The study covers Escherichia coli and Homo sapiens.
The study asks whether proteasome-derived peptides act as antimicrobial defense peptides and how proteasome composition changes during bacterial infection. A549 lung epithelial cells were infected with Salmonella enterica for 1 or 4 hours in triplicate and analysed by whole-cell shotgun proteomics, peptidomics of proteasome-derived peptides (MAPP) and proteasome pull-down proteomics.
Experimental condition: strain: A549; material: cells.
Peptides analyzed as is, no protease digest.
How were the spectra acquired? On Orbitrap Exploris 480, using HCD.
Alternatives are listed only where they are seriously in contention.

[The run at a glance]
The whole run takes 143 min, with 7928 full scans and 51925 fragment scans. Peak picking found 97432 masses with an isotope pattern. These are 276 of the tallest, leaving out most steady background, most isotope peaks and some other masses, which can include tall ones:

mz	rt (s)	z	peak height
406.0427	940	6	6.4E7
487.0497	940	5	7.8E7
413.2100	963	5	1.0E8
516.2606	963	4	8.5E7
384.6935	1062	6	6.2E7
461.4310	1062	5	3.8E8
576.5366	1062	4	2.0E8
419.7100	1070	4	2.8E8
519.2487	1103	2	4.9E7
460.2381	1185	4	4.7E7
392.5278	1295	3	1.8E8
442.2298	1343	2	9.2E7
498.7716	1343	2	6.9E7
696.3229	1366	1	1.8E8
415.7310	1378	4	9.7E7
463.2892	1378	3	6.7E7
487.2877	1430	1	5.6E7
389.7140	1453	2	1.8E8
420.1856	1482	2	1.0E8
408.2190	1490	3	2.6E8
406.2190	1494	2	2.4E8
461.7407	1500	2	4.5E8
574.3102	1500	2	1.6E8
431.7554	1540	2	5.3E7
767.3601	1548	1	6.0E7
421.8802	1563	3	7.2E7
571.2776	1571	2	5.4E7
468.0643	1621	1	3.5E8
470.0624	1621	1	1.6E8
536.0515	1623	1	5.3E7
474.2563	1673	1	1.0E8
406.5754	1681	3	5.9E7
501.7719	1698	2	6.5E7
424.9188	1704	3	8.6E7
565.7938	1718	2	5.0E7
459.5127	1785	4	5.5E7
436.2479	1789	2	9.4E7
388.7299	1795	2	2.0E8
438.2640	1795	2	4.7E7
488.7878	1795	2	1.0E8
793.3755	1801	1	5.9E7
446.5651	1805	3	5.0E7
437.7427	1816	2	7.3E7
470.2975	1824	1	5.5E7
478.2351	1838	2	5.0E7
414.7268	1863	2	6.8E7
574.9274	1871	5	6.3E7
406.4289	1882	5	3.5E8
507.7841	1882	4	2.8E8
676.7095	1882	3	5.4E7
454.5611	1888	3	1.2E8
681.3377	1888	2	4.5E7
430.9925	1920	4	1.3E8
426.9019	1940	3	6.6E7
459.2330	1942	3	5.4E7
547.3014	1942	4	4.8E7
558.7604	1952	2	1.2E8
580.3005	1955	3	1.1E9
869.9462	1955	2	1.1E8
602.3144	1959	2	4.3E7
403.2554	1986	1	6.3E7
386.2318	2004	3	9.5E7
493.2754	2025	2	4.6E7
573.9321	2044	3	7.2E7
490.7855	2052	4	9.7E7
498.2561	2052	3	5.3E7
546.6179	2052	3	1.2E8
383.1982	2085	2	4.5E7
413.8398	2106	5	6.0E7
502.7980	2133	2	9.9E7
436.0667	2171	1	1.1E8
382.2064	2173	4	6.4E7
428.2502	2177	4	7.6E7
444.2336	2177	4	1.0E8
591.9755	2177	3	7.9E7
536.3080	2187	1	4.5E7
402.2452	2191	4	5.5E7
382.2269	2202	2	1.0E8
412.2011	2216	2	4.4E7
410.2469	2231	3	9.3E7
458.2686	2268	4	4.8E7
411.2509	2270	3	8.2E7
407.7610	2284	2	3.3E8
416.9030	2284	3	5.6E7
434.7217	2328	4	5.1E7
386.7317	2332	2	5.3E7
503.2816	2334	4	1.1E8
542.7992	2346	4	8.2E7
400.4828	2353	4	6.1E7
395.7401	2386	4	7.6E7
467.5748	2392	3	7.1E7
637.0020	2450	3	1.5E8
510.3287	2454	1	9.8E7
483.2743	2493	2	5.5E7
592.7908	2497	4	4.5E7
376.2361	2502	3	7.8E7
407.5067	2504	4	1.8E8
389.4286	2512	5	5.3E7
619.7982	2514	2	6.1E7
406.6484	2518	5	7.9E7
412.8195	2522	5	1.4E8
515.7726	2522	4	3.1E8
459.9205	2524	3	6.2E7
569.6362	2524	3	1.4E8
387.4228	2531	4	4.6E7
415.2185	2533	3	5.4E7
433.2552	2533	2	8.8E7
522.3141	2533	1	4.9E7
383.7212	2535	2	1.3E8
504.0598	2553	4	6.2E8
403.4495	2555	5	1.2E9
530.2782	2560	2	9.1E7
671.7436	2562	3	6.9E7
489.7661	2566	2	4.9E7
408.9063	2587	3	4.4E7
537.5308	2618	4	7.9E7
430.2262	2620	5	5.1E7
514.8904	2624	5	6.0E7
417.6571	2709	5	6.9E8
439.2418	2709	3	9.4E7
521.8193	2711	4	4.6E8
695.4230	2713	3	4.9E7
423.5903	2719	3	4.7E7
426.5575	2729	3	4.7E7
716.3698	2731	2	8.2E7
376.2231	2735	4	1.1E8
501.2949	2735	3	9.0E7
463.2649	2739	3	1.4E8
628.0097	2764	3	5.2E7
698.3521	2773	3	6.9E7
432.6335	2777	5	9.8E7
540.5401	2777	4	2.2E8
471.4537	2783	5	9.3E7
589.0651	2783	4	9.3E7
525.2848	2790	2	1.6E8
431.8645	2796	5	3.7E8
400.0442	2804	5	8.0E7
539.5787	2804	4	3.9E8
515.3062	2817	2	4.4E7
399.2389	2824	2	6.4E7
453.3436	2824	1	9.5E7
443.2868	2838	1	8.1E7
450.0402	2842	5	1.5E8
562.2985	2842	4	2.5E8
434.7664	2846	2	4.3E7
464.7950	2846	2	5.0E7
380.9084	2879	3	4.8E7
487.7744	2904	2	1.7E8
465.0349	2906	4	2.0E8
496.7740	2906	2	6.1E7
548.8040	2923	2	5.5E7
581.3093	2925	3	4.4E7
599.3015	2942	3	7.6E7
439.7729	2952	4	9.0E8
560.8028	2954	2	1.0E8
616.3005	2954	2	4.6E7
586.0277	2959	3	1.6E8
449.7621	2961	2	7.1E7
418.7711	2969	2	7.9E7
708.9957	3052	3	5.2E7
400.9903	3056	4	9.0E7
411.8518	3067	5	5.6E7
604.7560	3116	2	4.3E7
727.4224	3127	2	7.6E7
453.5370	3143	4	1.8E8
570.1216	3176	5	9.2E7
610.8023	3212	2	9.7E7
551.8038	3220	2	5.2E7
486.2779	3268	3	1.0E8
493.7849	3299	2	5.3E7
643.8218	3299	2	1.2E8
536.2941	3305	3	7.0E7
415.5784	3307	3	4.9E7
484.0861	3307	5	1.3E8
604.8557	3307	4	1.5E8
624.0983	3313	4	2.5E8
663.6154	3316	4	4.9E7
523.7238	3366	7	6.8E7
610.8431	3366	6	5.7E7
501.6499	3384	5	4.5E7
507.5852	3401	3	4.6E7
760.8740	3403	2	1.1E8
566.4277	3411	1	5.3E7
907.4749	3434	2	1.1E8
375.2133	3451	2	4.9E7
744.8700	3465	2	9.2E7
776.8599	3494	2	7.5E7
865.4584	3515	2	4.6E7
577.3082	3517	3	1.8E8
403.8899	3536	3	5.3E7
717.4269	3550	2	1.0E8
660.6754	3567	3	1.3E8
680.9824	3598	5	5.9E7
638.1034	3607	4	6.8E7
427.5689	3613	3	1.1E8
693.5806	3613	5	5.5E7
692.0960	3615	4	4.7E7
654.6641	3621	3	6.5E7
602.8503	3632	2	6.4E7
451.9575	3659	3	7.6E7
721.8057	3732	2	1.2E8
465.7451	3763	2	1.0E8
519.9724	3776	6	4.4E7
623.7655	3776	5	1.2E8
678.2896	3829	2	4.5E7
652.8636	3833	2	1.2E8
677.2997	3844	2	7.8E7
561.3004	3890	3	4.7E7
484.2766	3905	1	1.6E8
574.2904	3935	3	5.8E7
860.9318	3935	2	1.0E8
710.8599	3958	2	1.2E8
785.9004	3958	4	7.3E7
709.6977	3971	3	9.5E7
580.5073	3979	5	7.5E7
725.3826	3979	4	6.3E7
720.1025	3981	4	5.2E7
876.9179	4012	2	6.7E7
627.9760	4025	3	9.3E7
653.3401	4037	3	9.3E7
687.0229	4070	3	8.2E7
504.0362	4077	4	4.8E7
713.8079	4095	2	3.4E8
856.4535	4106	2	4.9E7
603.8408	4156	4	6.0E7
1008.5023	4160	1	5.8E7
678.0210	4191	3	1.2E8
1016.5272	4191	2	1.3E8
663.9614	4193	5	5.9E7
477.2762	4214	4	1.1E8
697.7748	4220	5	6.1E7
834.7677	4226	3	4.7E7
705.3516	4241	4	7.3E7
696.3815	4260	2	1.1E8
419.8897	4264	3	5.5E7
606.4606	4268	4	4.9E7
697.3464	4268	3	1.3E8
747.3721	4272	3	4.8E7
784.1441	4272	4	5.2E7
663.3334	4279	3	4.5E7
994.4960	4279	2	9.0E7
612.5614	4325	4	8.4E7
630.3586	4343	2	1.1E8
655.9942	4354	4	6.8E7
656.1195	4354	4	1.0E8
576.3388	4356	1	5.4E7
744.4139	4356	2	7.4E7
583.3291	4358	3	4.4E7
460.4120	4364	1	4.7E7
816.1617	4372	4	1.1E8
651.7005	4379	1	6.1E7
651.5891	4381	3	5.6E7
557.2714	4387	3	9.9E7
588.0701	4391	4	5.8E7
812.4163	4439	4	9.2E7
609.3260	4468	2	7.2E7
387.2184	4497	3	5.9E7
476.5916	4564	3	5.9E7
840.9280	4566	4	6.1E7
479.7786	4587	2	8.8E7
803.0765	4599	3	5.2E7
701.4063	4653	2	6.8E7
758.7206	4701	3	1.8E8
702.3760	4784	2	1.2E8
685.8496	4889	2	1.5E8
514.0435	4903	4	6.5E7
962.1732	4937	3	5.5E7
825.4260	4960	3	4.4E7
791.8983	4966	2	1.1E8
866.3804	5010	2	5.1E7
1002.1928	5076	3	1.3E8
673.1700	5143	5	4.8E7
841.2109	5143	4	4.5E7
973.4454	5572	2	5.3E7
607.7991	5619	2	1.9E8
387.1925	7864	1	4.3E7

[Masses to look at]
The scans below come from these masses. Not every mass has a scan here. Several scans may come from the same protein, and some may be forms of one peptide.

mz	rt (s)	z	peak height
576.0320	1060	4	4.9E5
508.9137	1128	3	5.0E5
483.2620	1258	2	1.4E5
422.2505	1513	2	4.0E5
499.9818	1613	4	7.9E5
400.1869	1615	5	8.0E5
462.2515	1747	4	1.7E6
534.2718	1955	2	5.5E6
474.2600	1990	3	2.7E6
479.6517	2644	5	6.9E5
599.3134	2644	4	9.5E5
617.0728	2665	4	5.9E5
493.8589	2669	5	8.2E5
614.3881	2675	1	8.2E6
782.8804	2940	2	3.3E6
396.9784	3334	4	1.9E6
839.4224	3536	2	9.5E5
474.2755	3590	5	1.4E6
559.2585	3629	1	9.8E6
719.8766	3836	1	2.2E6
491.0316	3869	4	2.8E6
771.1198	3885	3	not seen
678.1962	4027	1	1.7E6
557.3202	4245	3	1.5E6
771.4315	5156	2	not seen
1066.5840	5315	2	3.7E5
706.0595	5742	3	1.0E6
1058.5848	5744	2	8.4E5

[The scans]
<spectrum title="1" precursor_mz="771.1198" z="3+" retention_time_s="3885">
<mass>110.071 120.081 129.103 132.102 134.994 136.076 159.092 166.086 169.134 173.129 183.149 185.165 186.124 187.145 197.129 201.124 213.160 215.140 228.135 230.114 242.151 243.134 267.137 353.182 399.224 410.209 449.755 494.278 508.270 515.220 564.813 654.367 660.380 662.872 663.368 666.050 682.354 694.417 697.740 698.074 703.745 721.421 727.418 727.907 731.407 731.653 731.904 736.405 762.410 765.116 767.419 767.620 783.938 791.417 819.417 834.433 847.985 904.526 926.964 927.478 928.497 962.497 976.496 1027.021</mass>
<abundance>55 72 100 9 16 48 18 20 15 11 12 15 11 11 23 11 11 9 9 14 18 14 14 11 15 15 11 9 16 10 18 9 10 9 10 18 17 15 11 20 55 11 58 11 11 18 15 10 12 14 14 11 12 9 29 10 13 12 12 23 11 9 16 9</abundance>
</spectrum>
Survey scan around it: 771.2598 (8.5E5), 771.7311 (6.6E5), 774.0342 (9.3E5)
Labelled peaks: 765.116 (precursor-H2O^3+), 847.985 (b14^2+), 904.526 (b15^2+), 783.938 (b13^2+), 515.220 (b4), 132.102 (y1)
Candidate: RNEDVQLRLNSIKKLSTIAL
P(correct): 35%
Close rivals: PQSPPRAAGAPRPRLLLRTGSL (prob. 20%); another sequence or form (prob. 45%)
Different peptides fit this precursor.
From: Serine/threonine-protein phosphatase 2A 65 kDa regulatory subunit A alpha isoform (PPP2R1A, P30153) (or a close relative), if the peptide is right

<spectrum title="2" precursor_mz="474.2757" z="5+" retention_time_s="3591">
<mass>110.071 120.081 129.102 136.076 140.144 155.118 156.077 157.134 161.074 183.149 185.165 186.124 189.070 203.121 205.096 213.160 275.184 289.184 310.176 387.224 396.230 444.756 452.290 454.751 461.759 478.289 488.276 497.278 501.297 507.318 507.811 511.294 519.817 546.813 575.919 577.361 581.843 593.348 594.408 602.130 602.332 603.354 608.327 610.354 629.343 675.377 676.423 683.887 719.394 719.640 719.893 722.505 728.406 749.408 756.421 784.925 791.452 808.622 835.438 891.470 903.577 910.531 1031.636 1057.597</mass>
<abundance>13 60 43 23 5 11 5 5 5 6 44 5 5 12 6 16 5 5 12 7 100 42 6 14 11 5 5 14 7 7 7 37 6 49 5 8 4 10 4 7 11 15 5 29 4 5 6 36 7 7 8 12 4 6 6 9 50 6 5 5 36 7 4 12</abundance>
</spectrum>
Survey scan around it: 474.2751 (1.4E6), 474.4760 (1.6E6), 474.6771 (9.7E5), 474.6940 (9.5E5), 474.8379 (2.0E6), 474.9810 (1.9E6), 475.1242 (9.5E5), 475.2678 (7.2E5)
Labelled peaks: 396.230 (b7^2+), 120.081 (immonium F), 791.452 (b7), 444.756 (b8^2+), 903.577 (y7), 683.887 (y11^2+), 610.354 (y10^2+), 136.076 (immonium Y), 110.071 (immonium H), 722.505 (PIRVKK internal), 310.176 (y2), 577.361 (b5), 387.224 (b7-H2O^2+), 507.811 (y8-NH3^2+), 501.297 (b9^2+), 205.096 (FG internal), 452.290 (y7^2+), 676.423 (b6), 289.184 (b5^2+), 161.074 (GM-CO internal), 189.070 (GM internal), 675.377 (y11-NH3^2+), 478.289 (b4), 594.408 (PIRVK internal), 1031.636 (y8), 581.843 (y9^2+)
Candidate: HRLAVVDPLFGMQPIRVKKY
P(correct): 99%
From: Asparagine synthetase [glutamine-hydrolyzing] (ASNS, P08243)

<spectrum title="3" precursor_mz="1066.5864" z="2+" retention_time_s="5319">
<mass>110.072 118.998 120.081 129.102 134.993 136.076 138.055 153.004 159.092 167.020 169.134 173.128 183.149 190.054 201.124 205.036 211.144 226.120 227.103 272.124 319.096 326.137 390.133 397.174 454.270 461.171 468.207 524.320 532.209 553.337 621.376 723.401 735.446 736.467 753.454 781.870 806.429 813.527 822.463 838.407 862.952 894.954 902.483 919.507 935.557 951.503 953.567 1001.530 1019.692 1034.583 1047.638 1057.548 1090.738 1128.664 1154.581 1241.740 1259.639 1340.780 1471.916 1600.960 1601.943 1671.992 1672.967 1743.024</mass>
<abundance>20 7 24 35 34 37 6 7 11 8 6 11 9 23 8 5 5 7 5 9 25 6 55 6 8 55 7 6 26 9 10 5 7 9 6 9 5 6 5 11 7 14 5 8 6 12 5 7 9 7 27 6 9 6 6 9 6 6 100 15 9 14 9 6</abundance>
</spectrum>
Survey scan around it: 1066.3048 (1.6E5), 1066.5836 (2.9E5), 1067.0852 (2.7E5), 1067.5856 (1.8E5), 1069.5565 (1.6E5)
Labelled peaks: 1471.916 (y14), 390.133 (b3), 461.171 (b4), 532.209 (b5), 319.096 (b2), 190.054 (b1), 110.072 (immonium H), 1600.960 (y15), 1671.992 (y16), 894.954 (b17^2+), 951.503 (b18^2+), 838.407 (b16^2+), 736.467 (y14^2+), 272.124 (EAA internal), 781.870 (b15^2+), 1034.583 (precursor-CH4SO^2+), 468.207 (b5-CH4SO), 326.137 (b3-CH4SO), 1743.024 (y17), 397.174 (b4-CH4SO), 227.103 (EP internal)
Candidate: (+42.01)-M(+15.99)EAAAEPGNLAGVRHIILVL
P(correct): 90%
From: Cytosolic Fe-S cluster assembly factor NUBP2 (NUBP2, Q9Y5Y2)

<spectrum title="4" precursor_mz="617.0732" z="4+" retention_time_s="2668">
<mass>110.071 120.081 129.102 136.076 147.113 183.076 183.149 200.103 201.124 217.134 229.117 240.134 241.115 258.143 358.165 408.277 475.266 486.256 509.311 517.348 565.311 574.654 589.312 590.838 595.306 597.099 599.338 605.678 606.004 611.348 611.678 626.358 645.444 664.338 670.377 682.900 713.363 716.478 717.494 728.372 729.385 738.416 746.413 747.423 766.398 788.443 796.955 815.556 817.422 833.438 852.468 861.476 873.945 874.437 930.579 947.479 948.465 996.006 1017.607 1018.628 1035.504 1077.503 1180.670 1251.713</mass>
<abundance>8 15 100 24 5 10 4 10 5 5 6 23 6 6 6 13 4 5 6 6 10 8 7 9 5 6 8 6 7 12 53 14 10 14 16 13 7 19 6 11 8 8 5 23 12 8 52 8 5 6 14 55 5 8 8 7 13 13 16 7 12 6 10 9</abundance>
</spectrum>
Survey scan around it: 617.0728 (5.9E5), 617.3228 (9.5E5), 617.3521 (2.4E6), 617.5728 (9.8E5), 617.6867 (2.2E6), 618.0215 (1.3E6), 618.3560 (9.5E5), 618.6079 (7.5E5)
Labelled peaks: 136.076 (immonium Y), 120.081 (immonium F), 664.338 (y16^3+), 948.465 (y7), 996.006 (y16^2+), 766.398 (y12^2+), 728.372 (y5), 200.103 (b2), 183.076 (b2-NH3), 565.311 (y4), 713.363 (y17^3+), 947.479 (y15^2+), 833.438 (b7), 229.117 (y2-NH3), 1077.503 (y8), 873.945 (y14^2+), 475.266 (b4)
Candidate: AQKFPFNTPKTKEGYYYRQV
P(correct): 99%
From: Asparagine synthetase [glutamine-hydrolyzing] (ASNS, P08243)
Looks chimeric with: KEVEIAYSDVAKRLTK, charge 3, m/z 617.35; its peaks: 147.113 (y1), 258.143 (b2), 486.256 (b4), 517.348 (y4), 599.338 (b5), 645.444 (y5), 670.377 (b6), 716.478 (y6), 930.579 (y8), 1017.607 (y9), 1035.504 (b9), 1180.670 (y10), 1251.713 (y11)

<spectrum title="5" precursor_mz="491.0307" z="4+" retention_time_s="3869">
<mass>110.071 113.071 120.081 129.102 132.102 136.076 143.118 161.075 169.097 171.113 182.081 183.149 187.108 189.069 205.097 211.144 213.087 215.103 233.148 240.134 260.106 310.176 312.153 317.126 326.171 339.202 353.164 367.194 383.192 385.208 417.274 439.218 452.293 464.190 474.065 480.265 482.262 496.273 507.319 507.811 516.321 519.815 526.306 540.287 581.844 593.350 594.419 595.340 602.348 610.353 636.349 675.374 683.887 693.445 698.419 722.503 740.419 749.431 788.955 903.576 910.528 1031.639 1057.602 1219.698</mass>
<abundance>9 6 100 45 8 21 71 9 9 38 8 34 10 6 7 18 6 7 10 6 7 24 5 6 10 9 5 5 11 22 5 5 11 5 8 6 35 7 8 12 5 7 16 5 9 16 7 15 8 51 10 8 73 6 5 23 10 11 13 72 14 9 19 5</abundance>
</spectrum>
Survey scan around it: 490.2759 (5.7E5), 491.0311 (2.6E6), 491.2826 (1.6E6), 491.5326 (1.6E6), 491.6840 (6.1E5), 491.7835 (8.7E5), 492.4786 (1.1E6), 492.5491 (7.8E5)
Against scan 2, the neutral mass is about 406.25 Da lighter. The peaks in common include that scan's y2, y7, y7^2+, y8, y9^2+, y10^2+ and y11^2+. Moved by the same mass: scan 2's b5 to 171.113 (b2 here), b7 to 385.208 (b4 here).
Labelled peaks: 120.081 (immonium F), 683.887 (y11^2+), 903.576 (y7), 143.118 (a2), 610.353 (y10^2+), 171.113 (b2), 482.262 (b5), 183.149 (PL-CO internal), 310.176 (y2), 722.503 (PIRVKK internal), 385.208 (b4), 136.076 (immonium Y), 211.144 (PL internal), 526.306 (y13^3+), 595.340 (b6), 788.955 (y13^2+), 507.811 (y8-NH3^2+), 452.293 (y7^2+), 326.171 (DPL internal), 187.108 (VD-CO internal), 1031.639 (y8), 339.202 (QPI internal), 581.844 (y9^2+), 161.075 (GM-CO internal), 182.081 (y1), 675.374 (y11-NH3^2+), 215.103 (VD internal), 205.097 (FG internal), 260.106 (MQ internal), 213.087 (DP internal), 317.126 (GMQ internal), 189.069 (GM internal), 693.445 (y5), 516.321 (y8^2+), 367.194 (b4-H2O), 1219.698 (y10), 312.153 (VDP internal)
Candidate: AVVDPLFGMQPIRVKKY
P(correct): 99%
From: Asparagine synthetase [glutamine-hydrolyzing] (ASNS, P08243)

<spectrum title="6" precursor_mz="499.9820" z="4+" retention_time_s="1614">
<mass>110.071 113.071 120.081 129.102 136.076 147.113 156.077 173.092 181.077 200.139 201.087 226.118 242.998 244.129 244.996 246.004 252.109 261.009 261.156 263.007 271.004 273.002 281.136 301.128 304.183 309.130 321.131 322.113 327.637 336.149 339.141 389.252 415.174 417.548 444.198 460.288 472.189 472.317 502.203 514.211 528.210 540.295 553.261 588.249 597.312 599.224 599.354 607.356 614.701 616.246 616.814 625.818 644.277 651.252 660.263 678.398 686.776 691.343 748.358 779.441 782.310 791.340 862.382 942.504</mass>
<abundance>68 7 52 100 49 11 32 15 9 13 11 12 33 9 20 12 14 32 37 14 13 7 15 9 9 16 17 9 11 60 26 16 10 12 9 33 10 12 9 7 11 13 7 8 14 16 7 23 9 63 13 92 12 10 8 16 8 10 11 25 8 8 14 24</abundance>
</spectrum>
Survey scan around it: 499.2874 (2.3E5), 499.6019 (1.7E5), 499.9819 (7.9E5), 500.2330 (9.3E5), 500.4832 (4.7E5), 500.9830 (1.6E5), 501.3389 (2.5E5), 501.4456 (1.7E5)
Labelled peaks: 129.102 (y1-H2O), 625.818 (y12^2+), 110.071 (immonium H), 616.246 (b6), 120.081 (immonium F), 136.076 (immonium Y), 261.156 (y2), 460.288 (y4), 339.141 (b3), 779.441 (y7), 942.504 (y8), 607.356 (y5), 321.131 (b3-H2O), 309.130 (GGGH internal), 389.252 (y3), 678.398 (y6), 599.224 (b6-NH3), 173.092 (TA internal), 597.312 (y11^2+), 252.109 (NH internal), 200.139 (AK internal), 616.814 (y12-H2O^2+), 417.548 (y12^3+), 528.210 (b11^2+), 147.113 (y1), 748.358 (y15^2+), 651.252 (b13-H2O^2+), 415.174 (NHY internal), 691.343 (y13^2+), 244.129 (y2-NH3), 301.128 (HY internal), 502.203 (b4), 322.113 (b3-NH3), 304.183 (y5^2+), 686.776 (b14-H2O^2+), 588.249 (a6), 660.263 (b13^2+)
Candidate: SNHYGGMGGGHYTAFAKNK
P(correct): 99%
From: Ubiquitin carboxyl-terminal hydrolase 15 (USP15, Q9Y4E8)

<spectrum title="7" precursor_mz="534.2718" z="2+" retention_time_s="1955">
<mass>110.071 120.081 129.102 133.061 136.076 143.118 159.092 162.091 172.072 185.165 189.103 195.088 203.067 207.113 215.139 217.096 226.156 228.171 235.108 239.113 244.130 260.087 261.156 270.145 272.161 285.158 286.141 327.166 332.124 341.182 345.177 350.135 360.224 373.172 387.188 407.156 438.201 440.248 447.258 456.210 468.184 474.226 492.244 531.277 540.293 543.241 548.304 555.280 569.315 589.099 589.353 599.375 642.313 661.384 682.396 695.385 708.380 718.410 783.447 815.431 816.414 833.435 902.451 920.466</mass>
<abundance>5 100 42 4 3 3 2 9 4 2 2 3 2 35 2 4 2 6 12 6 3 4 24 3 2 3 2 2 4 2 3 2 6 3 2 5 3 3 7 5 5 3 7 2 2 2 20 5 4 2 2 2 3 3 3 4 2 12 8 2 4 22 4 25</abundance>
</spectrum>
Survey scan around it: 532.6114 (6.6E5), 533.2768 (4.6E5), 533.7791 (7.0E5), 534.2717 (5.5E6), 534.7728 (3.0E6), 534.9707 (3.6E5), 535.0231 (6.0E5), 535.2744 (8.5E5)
Labelled peaks: 120.081 (immonium F), 207.113 (a2), 920.466 (y9), 261.156 (y2), 833.435 (y8), 548.304 (y5), 235.108 (b2), 718.410 (y7), 447.258 (y4), 228.171 (VK internal), 360.224 (y3), 407.156 (b4), 133.061 (y1), 902.451 (y9-H2O), 332.124 (b3-H2O), 260.087 (SDG internal), 816.414 (y8-NH3), 217.096 (b2-H2O), 373.172 (SDGI internal), 244.130 (y2-NH3), 661.384 (y6), 272.161 (GIT internal), 286.141 (DGI internal), 387.188 (DGIT internal), 215.139 (IT internal), 350.135 (b3), 531.277 (y5-NH3), 815.431 (y8-H2O), 203.067 (SD internal)
Candidate: FSDGITSVKN
P(correct): 99%
From: Asparagine synthetase [glutamine-hydrolyzing] (ASNS, P08243)
Looks chimeric with: NGLTLVSRAH, charge 2, m/z 534.30; its peaks: 172.072 (b2), 285.158 (b3), 569.315 (y5), 682.396 (y6), 783.447 (y7)

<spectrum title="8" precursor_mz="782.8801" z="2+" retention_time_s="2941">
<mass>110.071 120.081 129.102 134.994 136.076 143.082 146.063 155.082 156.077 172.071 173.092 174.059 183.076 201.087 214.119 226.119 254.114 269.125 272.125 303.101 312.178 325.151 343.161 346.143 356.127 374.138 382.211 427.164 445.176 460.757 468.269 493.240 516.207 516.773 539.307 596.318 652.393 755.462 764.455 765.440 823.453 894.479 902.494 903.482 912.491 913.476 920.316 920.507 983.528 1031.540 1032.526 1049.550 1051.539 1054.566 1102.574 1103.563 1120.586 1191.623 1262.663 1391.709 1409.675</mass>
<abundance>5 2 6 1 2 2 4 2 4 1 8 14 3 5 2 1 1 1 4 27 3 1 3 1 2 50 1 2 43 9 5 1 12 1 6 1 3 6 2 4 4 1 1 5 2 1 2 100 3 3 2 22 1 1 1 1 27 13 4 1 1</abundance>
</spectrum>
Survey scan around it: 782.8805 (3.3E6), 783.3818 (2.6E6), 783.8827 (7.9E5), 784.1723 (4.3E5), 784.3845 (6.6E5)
Labelled peaks: 920.507 (y9), 374.138 (b3), 445.176 (b4), 303.101 (b2), 1120.586 (y11), 1049.550 (y10), 174.059 (b1), 1191.623 (y12), 516.207 (b5), 460.757 (y9^2+), 173.092 (EA-CO internal), 539.307 (y5), 110.071 (immonium H), 468.269 (y4), 903.482 (y9-NH3), 201.087 (EA internal), 823.453 (y8), 1262.663 (y13), 156.077 (y1), 272.125 (EAA internal), 146.063 (a1), 343.161 (EAAA internal), 312.178 (y2), 652.393 (y6), 183.076 (EA-H2O internal), 1031.540 (y10-H2O), 155.082 (PG internal), 143.082 (AA internal), 1032.526 (y10-NH3), 214.119 (AAA internal), 427.164 (b4-H2O), 356.127 (b3-H2O), 269.125 (PGN internal), 346.143 (a3), 1102.574 (y11-H2O), 1103.563 (y11-NH3), 172.071 (GN internal), 596.318 (y12^2+), 1409.675 (b14), 1391.709 (y14), 254.114 (EAA-H2O internal), 382.211 (PGNL internal)
Candidate: (+42.01)-MEAAAEPGNLAGVRH
P(correct): 99%
From: Cytosolic Fe-S cluster assembly factor NUBP2 (NUBP2, Q9Y5Y2)

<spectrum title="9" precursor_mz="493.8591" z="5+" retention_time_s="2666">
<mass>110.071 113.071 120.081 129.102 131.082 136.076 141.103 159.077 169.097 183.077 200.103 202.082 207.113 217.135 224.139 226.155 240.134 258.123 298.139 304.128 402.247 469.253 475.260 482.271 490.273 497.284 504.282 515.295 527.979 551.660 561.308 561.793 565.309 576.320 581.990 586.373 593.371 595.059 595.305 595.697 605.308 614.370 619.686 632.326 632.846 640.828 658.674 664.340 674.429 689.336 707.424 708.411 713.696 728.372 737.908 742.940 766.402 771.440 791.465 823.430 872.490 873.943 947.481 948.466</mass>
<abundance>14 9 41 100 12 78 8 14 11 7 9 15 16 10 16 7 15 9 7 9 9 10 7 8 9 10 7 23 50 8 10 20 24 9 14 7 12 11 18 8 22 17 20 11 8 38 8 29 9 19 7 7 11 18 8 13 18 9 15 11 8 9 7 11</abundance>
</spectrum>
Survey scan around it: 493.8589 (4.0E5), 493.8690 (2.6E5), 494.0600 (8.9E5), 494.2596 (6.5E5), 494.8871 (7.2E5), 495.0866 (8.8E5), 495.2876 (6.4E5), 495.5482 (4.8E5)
Same neutral mass as scan 4, at another charge and at about the same time. Recurring here: scan 4's b2, y4, y5, y7, y12^2+, y14^2+, y15^2+ and y16^3+.
Labelled peaks: 136.076 (immonium Y), 120.081 (immonium F), 664.340 (y16^3+), 565.309 (y4), 766.402 (y12^2+), 728.372 (y5), 948.466 (y7), 200.103 (b2), 402.247 (y3), 873.943 (y14^2+), 183.077 (b2-NH3), 947.481 (y15^2+)
Candidate: AQKFPFNTPKTKEGYYYRQV
P(correct): 90%
From: Asparagine synthetase [glutamine-hydrolyzing] (ASNS, P08243)

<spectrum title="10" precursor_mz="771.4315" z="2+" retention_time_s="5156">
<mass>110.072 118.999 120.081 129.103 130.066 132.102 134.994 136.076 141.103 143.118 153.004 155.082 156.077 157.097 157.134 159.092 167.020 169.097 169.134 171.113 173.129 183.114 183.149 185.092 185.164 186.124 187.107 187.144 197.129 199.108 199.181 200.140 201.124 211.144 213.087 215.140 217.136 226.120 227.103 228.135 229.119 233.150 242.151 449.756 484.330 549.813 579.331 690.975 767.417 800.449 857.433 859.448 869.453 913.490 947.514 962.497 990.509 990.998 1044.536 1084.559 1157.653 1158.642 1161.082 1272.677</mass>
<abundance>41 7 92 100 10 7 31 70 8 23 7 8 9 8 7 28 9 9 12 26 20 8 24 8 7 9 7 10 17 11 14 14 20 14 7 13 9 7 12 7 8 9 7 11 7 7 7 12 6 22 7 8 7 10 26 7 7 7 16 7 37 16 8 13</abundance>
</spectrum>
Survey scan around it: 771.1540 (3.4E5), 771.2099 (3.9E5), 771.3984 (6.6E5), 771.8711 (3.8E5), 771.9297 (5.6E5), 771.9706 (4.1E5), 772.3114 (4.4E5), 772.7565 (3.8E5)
Relative to scan 5, this peptide measures about 419.25 Da lighter. Shared peaks include scan 5's b2. Moved by the same mass, divided by the ion's charge: that scan's y7 to 484.330 (y4 here), y10 to 800.449 (y7 here), y13^2+ to 579.331 (y10^2+ here).
Labelled peaks: 120.081 (immonium F), 1157.653 (y10), 947.514 (y8), 171.113 (b2), 143.118 (a2), 800.449 (y7), 1272.677 (y11), 484.330 (y4), 579.331 (y10^2+)
Candidate: AVVDPLFGMQPIRV
P(correct): 90%
From: Asparagine synthetase [glutamine-hydrolyzing] (ASNS, P08243)

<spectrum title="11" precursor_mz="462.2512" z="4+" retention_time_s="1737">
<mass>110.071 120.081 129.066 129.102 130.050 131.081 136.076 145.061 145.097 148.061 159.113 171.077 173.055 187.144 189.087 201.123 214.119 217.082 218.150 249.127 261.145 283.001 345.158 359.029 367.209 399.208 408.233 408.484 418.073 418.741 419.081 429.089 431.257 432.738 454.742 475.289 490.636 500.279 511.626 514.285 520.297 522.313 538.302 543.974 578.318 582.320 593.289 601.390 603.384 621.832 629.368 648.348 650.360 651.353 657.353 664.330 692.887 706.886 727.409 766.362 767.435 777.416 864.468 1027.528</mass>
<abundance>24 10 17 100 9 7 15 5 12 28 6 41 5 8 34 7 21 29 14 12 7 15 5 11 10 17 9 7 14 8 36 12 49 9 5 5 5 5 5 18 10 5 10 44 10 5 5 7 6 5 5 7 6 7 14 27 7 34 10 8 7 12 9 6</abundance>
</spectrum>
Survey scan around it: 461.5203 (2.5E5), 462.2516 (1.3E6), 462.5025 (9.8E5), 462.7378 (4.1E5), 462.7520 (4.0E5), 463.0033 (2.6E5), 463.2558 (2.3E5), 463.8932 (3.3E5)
Labelled peaks: 543.974 (y15^3+), 189.087 (a2), 217.082 (b2), 110.071 (immonium H), 136.076 (immonium Y), 218.150 (y2), 408.233 (y15^4+), 408.484 (y15^4+ iso1), 201.123 (y2-NH3), 603.384 (y6), 159.113 (y3^2+), 582.320 (y16^3+), 475.289 (y5), 511.626 (y14^3+)
Candidate: TDPSARTLTHYKSAVKA
P(correct): 90%
From: Asparagine synthetase [glutamine-hydrolyzing] (ASNS, P08243)

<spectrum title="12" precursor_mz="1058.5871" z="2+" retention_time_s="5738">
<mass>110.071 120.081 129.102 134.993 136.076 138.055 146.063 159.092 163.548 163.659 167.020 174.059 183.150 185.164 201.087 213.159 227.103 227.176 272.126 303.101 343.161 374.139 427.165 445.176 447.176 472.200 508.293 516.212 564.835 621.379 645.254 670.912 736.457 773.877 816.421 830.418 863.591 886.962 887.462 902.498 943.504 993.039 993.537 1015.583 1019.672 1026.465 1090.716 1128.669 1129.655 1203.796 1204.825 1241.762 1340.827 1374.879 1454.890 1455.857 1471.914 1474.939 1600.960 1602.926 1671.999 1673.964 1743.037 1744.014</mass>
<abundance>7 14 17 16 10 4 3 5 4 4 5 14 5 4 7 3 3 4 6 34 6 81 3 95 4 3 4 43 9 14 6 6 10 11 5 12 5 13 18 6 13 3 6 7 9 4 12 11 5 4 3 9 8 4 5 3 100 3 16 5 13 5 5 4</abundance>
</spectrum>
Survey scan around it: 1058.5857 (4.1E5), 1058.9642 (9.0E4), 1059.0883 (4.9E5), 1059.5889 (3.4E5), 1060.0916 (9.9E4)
Relative to scan 3, the neutral mass is about 16.00 Da lighter. Recurring here: that scan's y14, y14^2+, y15, y16 and y17. Moved by the same mass: scan 3's b1 to 174.059, b2 to 303.101, b3 to 374.139, b4 to 445.176, b5 to 516.212.
Labelled peaks: 1471.914 (y14), 445.176 (b4), 374.139 (b3), 516.212 (b5), 303.101 (b2), 887.462 (b17^2+ iso1), 1600.960 (y15), 174.059 (b1), 1671.999 (y16), 886.962 (b17^2+), 943.504 (b18^2+), 830.418 (b16^2+), 1090.716 (y10), 773.877 (b15^2+), 736.457 (y14^2+), 1019.672 (y9), 110.071 (immonium H), 201.087 (EA internal), 993.537 (b19^2+ iso1), 272.126 (EAA internal), 343.161 (EAAA internal), 645.254 (b6), 863.591 (y7), 1743.037 (y17), 1454.890 (y14-NH3), 1203.796 (y11), 227.176 (II internal), 1026.465 (b10), 227.103 (EP internal), 427.165 (b4-H2O), 213.159 (y2-H2O), 146.063 (a1), 993.039 (b19^2+)
Candidate: (+42.01)-MEAAAEPGNLAGVRHIILVL
P(correct): 99%
From: Cytosolic Fe-S cluster assembly factor NUBP2 (NUBP2, Q9Y5Y2)

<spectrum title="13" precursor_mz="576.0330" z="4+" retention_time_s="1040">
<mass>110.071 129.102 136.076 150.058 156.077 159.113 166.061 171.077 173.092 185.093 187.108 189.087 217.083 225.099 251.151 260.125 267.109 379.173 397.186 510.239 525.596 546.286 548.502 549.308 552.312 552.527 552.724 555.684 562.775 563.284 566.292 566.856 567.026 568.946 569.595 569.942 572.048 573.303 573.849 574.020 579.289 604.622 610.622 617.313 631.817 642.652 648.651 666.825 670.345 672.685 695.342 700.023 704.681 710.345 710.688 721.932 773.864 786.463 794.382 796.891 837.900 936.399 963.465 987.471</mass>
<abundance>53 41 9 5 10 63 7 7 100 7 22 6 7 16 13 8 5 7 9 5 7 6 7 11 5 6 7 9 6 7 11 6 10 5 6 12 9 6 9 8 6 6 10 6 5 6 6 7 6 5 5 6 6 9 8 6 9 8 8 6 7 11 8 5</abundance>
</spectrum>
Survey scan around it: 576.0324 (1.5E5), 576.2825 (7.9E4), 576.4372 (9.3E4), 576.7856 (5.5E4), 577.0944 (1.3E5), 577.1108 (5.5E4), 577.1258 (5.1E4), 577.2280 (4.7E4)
Labelled peaks: none
Candidate: unassigned

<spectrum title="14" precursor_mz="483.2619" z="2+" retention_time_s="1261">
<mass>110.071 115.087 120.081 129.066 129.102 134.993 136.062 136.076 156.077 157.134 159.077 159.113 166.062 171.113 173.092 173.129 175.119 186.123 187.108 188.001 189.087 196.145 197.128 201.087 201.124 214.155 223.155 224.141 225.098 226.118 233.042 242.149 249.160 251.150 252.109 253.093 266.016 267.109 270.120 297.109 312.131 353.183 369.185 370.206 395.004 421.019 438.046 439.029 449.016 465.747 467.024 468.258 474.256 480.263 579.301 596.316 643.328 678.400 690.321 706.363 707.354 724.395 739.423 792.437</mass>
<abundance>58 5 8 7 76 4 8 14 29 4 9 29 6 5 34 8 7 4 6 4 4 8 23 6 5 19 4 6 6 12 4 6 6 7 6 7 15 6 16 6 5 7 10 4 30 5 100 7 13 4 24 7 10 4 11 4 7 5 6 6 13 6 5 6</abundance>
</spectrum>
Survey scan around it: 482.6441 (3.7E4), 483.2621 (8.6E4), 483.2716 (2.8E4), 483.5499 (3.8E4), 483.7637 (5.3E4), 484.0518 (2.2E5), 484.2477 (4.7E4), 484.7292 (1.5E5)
Labelled peaks: 110.071 (immonium H), 156.077 (y1), 214.155 (a2), 270.120 (y2), 707.354 (y6-NH3), 226.118 (y4-NH3^2+), 474.256 (precursor-H2O^2+), 369.185 (y3), 468.258 (y4), 353.183 (b3-NH3), 253.093 (y2-NH3), 792.437 (b7-H2O), 224.141 (b2-H2O), 242.149 (b2), 252.109 (y2-H2O), 678.400 (b6-H2O), 480.263 (b4-H2O), 370.206 (b3), 596.316 (y5)
Candidate: QIQQVVNH
P(correct): 99%
From: Importin subunit alpha-1 (KPNA2, P52292)

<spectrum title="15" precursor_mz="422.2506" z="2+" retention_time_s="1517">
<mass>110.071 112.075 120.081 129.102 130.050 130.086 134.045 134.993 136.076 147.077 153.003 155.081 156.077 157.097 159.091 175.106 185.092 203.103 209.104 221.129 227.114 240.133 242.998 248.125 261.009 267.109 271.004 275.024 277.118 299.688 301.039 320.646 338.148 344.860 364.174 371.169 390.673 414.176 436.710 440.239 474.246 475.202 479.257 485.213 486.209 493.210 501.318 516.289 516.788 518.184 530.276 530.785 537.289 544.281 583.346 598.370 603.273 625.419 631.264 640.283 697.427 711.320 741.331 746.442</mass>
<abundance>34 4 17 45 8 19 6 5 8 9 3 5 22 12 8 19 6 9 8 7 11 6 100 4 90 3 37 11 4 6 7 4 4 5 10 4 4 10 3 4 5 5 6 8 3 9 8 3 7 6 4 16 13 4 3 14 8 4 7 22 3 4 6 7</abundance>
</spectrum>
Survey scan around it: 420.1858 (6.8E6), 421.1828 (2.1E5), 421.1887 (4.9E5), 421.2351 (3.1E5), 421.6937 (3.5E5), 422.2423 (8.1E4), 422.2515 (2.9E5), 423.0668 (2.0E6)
Labelled peaks: none
Candidate: not identified

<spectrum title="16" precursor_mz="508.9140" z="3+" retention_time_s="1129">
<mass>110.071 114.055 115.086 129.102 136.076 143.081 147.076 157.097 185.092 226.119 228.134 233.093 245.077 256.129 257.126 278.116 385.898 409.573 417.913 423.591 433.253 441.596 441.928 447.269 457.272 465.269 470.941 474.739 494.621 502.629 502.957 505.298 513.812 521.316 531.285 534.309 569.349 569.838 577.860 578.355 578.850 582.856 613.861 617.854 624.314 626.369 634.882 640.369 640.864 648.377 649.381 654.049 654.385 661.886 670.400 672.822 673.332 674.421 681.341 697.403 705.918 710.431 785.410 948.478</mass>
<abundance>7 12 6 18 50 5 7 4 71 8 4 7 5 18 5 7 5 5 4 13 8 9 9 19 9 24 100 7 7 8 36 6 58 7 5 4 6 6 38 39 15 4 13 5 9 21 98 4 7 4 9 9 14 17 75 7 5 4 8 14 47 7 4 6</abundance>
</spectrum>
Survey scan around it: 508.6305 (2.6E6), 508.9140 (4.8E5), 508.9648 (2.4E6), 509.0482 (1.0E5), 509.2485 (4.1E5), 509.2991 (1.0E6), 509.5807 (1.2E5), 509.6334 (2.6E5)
Labelled peaks: 136.076 (immonium Y), 624.314 (b10^2+), 681.341 (y11^2+), 278.116 (b2), 672.822 (y11-NH3^2+), 147.076 (y1), 110.071 (immonium H), 474.739 (y7^2+), 948.478 (y7), 531.285 (y8^2+), 785.410 (y6), 534.309 (y4)
Candidate: YNGEIYNHKKMQ
P(correct): 90%
From: Asparagine synthetase [glutamine-hydrolyzing] (ASNS, P08243)

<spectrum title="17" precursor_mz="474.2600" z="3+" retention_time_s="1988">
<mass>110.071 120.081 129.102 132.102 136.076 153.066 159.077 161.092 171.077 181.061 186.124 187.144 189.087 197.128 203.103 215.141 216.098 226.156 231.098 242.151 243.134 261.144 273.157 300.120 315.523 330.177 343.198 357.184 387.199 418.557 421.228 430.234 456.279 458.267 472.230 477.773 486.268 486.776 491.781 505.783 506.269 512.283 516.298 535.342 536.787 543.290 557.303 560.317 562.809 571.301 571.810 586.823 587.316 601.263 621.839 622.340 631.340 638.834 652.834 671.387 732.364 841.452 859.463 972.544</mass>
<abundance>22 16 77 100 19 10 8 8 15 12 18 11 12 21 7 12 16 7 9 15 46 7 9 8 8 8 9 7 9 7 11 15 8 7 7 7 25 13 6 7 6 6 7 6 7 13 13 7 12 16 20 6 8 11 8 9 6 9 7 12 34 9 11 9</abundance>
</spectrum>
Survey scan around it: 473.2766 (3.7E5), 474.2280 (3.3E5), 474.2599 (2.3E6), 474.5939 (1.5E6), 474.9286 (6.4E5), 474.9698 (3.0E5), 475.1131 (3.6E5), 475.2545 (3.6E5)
Labelled peaks: 132.102 (y1), 243.134 (y2-H2O), 486.268 (b6), 197.128 (TI-H2O internal), 571.810 (b13-H2O^2+), 186.124 (GK internal), 171.077 (ST-H2O internal), 430.234 (b10^2+), 543.290 (b7), 486.776 (b11^2+), 671.387 (b8), 189.087 (ST internal), 215.141 (TI internal), 859.463 (b10), 187.144 (TI-CO internal), 421.228 (b10-H2O^2+), 231.098 (TE internal), 273.157 (b3), 972.544 (b11), 387.199 (b5), 841.452 (b10-H2O), 330.177 (b4), 161.092 (ST-CO internal), 477.773 (b11-H2O^2+), 261.144 (y2), 203.103 (TE-CO internal)
Candidate: SGKGGVGKSTISTEL
P(correct): 99%
From: Cytosolic Fe-S cluster assembly factor NUBP2 (NUBP2, Q9Y5Y2)

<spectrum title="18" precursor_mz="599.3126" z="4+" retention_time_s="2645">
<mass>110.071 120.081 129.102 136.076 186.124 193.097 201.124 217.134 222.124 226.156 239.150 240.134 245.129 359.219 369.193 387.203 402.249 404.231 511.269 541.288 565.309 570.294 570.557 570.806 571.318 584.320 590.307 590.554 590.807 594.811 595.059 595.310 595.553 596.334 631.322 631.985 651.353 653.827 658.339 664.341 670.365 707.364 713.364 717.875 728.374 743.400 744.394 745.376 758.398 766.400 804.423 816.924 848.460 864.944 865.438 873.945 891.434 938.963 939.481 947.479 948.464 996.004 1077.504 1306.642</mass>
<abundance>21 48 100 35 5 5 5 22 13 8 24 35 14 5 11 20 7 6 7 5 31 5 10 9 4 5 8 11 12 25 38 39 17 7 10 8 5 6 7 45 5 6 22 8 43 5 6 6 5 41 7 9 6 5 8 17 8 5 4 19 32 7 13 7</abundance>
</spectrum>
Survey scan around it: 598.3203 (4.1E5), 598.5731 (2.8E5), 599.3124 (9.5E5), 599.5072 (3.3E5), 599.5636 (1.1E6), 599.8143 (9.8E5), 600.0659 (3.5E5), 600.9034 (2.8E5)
Relative to scan 9, the neutral mass is about 71.04 Da lighter. The peaks in common include scan 9's y3, y4, y5, y7, y12^2+, y14^2+, y15^2+ and y16^3+.
Labelled peaks: 120.081 (b2-H2O^2+), 664.341 (y16^3+), 728.374 (y5), 766.400 (y12^2+), 595.310 (precursor-NH3^4+ iso1), 595.059 (precursor-NH3^4+), 240.134 (b2-NH3), 136.076 (immonium Y), 948.464 (y7), 565.309 (y4), 594.811 (precursor-H2O^4+), 239.150 (b2-H2O), 713.364 (y17^3+), 217.134 (FP-CO internal), 387.203 (b3-NH3), 947.479 (y15^2+), 873.945 (y14^2+), 245.129 (FP internal), 1077.504 (y8), 631.322 (b5-NH3), 816.924 (y13^2+), 226.156 (PK internal), 717.875 (y11^2+), 891.434 (y6), 865.438 (y14-NH3^2+), 631.985 (y15^3+), 996.004 (y16^2+), 402.249 (y3), 1306.642 (y10), 511.269 (y12^3+), 404.231 (b3), 745.376 (b6-NH3), 653.827 (y10^2+), 743.400 (b13-H2O^2+), 864.944 (y14-H2O^2+), 938.963 (y15-NH3^2+)
Candidate: QKFPFNTPKTKEGYYYRQV
P(correct): 99%
From: Asparagine synthetase [glutamine-hydrolyzing] (ASNS, P08243)

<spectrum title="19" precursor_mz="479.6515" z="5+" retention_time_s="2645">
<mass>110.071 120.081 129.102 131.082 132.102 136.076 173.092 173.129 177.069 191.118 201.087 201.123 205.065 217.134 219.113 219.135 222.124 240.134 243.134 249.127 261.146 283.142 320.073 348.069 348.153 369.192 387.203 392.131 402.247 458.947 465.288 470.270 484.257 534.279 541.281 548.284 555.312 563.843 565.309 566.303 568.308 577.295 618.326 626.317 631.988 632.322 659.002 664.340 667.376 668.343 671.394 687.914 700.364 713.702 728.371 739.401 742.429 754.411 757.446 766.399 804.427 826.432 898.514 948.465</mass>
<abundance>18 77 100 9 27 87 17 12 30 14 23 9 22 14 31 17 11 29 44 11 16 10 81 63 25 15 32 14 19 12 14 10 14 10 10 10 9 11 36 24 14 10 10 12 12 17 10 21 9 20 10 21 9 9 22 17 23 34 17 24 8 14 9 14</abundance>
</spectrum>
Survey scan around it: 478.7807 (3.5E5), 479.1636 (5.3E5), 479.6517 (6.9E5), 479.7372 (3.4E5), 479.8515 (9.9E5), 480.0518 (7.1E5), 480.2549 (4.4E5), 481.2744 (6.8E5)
Same neutral mass as scan 18, in a different charge state and at about the same time. Recurring here: that scan's y3, y4, y5, y7, y12^2+, y15^3+ and y16^3+.
Labelled peaks: 136.076 (immonium Y), 120.081 (b2-H2O^2+), 565.309 (y4), 387.203 (b3-NH3), 240.134 (b2-NH3), 766.399 (y12^2+), 728.371 (y5), 664.340 (y16^3+), 402.247 (y3), 632.322 (y15^3+ iso1), 484.257 (b4-NH3), 948.465 (y7), 631.988 (y15^3+), 548.284 (y4-NH3)
Candidate: QKFPFNTPKTKEGYYYRQV
P(correct): 90%
From: Asparagine synthetase [glutamine-hydrolyzing] (ASNS, P08243)

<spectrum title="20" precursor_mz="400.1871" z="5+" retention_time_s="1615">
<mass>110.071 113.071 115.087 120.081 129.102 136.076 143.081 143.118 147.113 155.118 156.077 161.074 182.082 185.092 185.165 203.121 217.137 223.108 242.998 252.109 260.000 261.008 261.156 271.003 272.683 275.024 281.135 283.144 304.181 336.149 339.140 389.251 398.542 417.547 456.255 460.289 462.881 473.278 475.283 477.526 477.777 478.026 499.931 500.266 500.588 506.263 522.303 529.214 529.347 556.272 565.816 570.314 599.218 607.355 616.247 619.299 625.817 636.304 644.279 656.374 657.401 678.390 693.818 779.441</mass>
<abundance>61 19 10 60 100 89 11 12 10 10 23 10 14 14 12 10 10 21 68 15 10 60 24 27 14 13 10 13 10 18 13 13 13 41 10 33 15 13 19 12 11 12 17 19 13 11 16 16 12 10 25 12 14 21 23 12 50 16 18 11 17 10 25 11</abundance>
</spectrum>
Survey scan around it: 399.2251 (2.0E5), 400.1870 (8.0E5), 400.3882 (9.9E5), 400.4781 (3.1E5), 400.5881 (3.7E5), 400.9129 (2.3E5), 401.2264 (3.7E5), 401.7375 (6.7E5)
Same neutral mass as scan 6, at another charge and at about the same time. Recurring here: scan 6's y3, y4, y5, y5^2+, y6, y7, y12^2+ and y12^3+.
Labelled peaks: 129.102 (y1-H2O), 136.076 (immonium Y), 110.071 (immonium H), 120.081 (immonium F), 625.817 (y12^2+), 417.547 (y12^3+), 460.289 (y4), 261.156 (y2), 616.247 (b6), 607.355 (y5), 252.109 (GGH internal), 599.218 (b6-NH3), 389.251 (y3), 398.542 (y11^3+), 339.140 (b3), 779.441 (y7), 678.390 (y6), 203.121 (y5^3+), 304.181 (y5^2+), 147.113 (y1)
Candidate: SNHYGGMGGGHYTAFAKNK
P(correct): 99%
From: Ubiquitin carboxyl-terminal hydrolase 15 (USP15, Q9Y4E8)

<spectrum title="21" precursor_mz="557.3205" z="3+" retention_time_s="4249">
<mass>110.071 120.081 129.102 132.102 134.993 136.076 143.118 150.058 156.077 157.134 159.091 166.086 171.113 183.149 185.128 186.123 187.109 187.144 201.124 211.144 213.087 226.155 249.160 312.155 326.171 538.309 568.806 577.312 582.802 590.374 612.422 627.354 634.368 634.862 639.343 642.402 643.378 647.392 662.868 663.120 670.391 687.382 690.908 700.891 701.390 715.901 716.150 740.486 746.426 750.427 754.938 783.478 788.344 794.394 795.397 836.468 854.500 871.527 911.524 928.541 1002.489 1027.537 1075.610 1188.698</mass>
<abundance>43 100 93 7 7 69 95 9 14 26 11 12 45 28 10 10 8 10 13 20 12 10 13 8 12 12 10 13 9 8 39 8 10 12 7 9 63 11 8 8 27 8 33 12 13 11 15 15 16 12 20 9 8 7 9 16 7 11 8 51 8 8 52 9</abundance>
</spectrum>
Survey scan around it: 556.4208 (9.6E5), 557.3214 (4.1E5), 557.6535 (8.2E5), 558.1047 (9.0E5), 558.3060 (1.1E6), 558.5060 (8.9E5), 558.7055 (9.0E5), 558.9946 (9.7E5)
Relative to scan 10, the neutral mass is about 128.09 Da heavier. The peaks in common include that scan's b2. Moved by the same mass, divided by the ion's charge: that scan's y4 to 612.422 (y5 here), y7 to 928.541 (y8 here), y8 to 1075.610 (y9 here), y10^2+ to 643.378 (y11^2+ here).
Labelled peaks: 120.081 (immonium F), 143.118 (a2), 129.102 (y1-H2O), 643.378 (y11^2+), 1075.610 (y9), 928.541 (y8), 171.113 (b2), 612.422 (y5), 183.149 (PL-CO internal), 211.144 (PL internal), 740.486 (y6), 701.390 (y12^2+ iso1), 326.171 (DPL internal), 700.891 (y12^2+), 538.309 (y9^2+), 213.087 (DP internal), 750.427 (y13^2+), 634.862 (y11-NH3^2+), 871.527 (y7), 1188.698 (y10), 312.155 (VDP internal), 911.524 (y8-NH3), 854.500 (y7-NH3)
Candidate: AVVDPLFGMQPIRVK
P(correct): 99%
From: Asparagine synthetase [glutamine-hydrolyzing] (ASNS, P08243)

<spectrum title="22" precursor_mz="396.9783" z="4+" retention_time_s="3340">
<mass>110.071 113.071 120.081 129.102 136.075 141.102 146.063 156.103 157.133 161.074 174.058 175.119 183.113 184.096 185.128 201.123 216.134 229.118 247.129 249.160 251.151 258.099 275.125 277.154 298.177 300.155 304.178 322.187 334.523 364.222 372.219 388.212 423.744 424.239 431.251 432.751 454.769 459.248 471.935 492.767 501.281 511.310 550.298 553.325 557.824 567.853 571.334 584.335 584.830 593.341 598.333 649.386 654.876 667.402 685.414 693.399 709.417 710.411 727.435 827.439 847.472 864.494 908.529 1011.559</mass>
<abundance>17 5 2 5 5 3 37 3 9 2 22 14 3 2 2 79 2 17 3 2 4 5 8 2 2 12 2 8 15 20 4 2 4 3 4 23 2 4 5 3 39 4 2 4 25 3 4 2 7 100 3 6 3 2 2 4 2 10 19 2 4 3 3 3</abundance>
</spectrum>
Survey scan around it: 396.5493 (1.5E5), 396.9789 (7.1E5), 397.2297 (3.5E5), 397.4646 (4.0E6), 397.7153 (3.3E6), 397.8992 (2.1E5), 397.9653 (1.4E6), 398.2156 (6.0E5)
Labelled peaks: 584.830 (b10^2+), 649.386 (y10^2+), 129.102 (a2), 136.075 (immonium Y), 511.310 (y8^2+), 693.399 (y5), 567.853 (y9^2+), 908.529 (y7), 454.769 (y7^2+)
Candidate: VGMYLISKYIRKN
P(correct): 90%
From: Asparagine synthetase [glutamine-hydrolyzing] (ASNS, P08243)

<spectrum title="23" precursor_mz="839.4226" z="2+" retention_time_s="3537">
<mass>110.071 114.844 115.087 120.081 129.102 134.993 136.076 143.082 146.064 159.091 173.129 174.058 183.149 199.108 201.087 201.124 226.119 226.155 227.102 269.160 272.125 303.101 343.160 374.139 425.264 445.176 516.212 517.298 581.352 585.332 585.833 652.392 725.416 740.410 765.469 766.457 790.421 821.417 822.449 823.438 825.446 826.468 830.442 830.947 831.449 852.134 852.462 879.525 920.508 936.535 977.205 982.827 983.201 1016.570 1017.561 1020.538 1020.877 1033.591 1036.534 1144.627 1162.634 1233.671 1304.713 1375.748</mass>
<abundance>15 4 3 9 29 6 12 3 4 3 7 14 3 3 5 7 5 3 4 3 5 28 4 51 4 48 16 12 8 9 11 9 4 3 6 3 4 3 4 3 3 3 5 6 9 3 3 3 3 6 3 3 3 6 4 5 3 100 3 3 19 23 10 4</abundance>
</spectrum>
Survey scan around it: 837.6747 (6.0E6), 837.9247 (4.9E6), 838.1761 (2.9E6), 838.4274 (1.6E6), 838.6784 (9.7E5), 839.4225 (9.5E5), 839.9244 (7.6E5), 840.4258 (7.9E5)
Relative to scan 8, this peptide measures about 113.09 Da heavier. Recurring here: that scan's b1, b2, b3, b4 and b5. Shifted by that mass: that scan's y1 to 269.160 (y2 here), y2 to 425.264 (y3 here), y4 to 581.352 (y5 here), y5 to 652.392 (y6 here), y6 to 765.469 (y7 here).
Labelled peaks: 1033.591 (y10), 374.139 (b3), 445.176 (b4), 303.101 (b2), 1233.671 (y12), 1162.634 (y11), 516.212 (b5), 110.071 (immonium H), 174.058 (b1), 517.298 (y10^2+), 1304.713 (y13), 652.392 (y6), 581.352 (y5), 936.535 (y9), 1016.570 (y10-NH3), 765.469 (y7), 201.087 (EA internal), 272.125 (EAA internal), 227.102 (EP internal), 425.264 (y3), 146.064 (a1), 343.160 (EAAA internal), 1375.748 (y14), 879.525 (y8), 115.087 (AA-CO internal), 269.160 (y2), 199.108 (EP-CO internal), 1144.627 (y11-H2O), 143.082 (AA internal)
Candidate: (+42.01)-MEAAAEPGNLAGVRHI
P(correct): 99%
From: Cytosolic Fe-S cluster assembly factor NUBP2 (NUBP2, Q9Y5Y2)

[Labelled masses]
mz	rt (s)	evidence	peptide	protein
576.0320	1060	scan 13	not assigned	-
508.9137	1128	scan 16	YNGEIYNHKKMQ	ASNS
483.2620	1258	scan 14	QIQQVVNH	KPNA2
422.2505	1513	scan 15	not assigned	-
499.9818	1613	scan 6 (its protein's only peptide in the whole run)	SNHYGGMGGGHYTAFAKNK	USP15 (rests on one peptide)
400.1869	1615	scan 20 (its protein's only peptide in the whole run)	SNHYGGMGGGHYTAFAKNK	USP15 (rests on one peptide)
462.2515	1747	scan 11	TDPSARTLTHYKSAVKA	ASNS
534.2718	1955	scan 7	FSDGITSVKN	ASNS
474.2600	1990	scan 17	SGKGGVGKSTISTEL	NUBP2
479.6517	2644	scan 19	QKFPFNTPKTKEGYYYRQV	ASNS
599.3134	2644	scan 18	QKFPFNTPKTKEGYYYRQV	ASNS
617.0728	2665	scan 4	AQKFPFNTPKTKEGYYYRQV	ASNS
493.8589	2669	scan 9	AQKFPFNTPKTKEGYYYRQV	ASNS
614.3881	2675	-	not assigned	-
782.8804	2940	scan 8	(+42.01)-MEAAAEPGNLAGVRH	NUBP2
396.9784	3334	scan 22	VGMYLISKYIRKN	ASNS
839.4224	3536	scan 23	(+42.01)-MEAAAEPGNLAGVRHI	NUBP2
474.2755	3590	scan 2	HRLAVVDPLFGMQPIRVKKY	ASNS
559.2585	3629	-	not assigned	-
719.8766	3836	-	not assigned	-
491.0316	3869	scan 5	AVVDPLFGMQPIRVKKY	ASNS
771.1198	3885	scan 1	RNEDVQLRLNSIKKLSTIAL (only a guess)	PPP2R1A (or a close relative), if the peptide is right
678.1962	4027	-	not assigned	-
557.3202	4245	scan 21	AVVDPLFGMQPIRVK	ASNS
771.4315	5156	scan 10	AVVDPLFGMQPIRV	ASNS
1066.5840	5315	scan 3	(+42.01)-M(+15.99)EAAAEPGNLAGVRHIILVL	NUBP2
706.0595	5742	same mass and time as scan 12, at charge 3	(+42.01)-MEAAAEPGNLAGVRHIILVL	NUBP2
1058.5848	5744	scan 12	(+42.01)-MEAAAEPGNLAGVRHIILVL	NUBP2

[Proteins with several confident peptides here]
- Scans 2, 4, 5, 7, 9, 10, 11, 16, 18, 19, 21 and 22: 10 peptides of Asparagine synthetase [glutamine-hydrolyzing] (ASNS, P08243). These scans cover residues 48-67, 74-85, 343-355, 470-479, 502-521 and 545-561 of its 561 residues.
- Scans 3, 8, 12, 17 and 23: 4 peptides of Cytosolic Fe-S cluster assembly factor NUBP2 (NUBP2, Q9Y5Y2). These scans cover residues 1-35 of its 271 residues.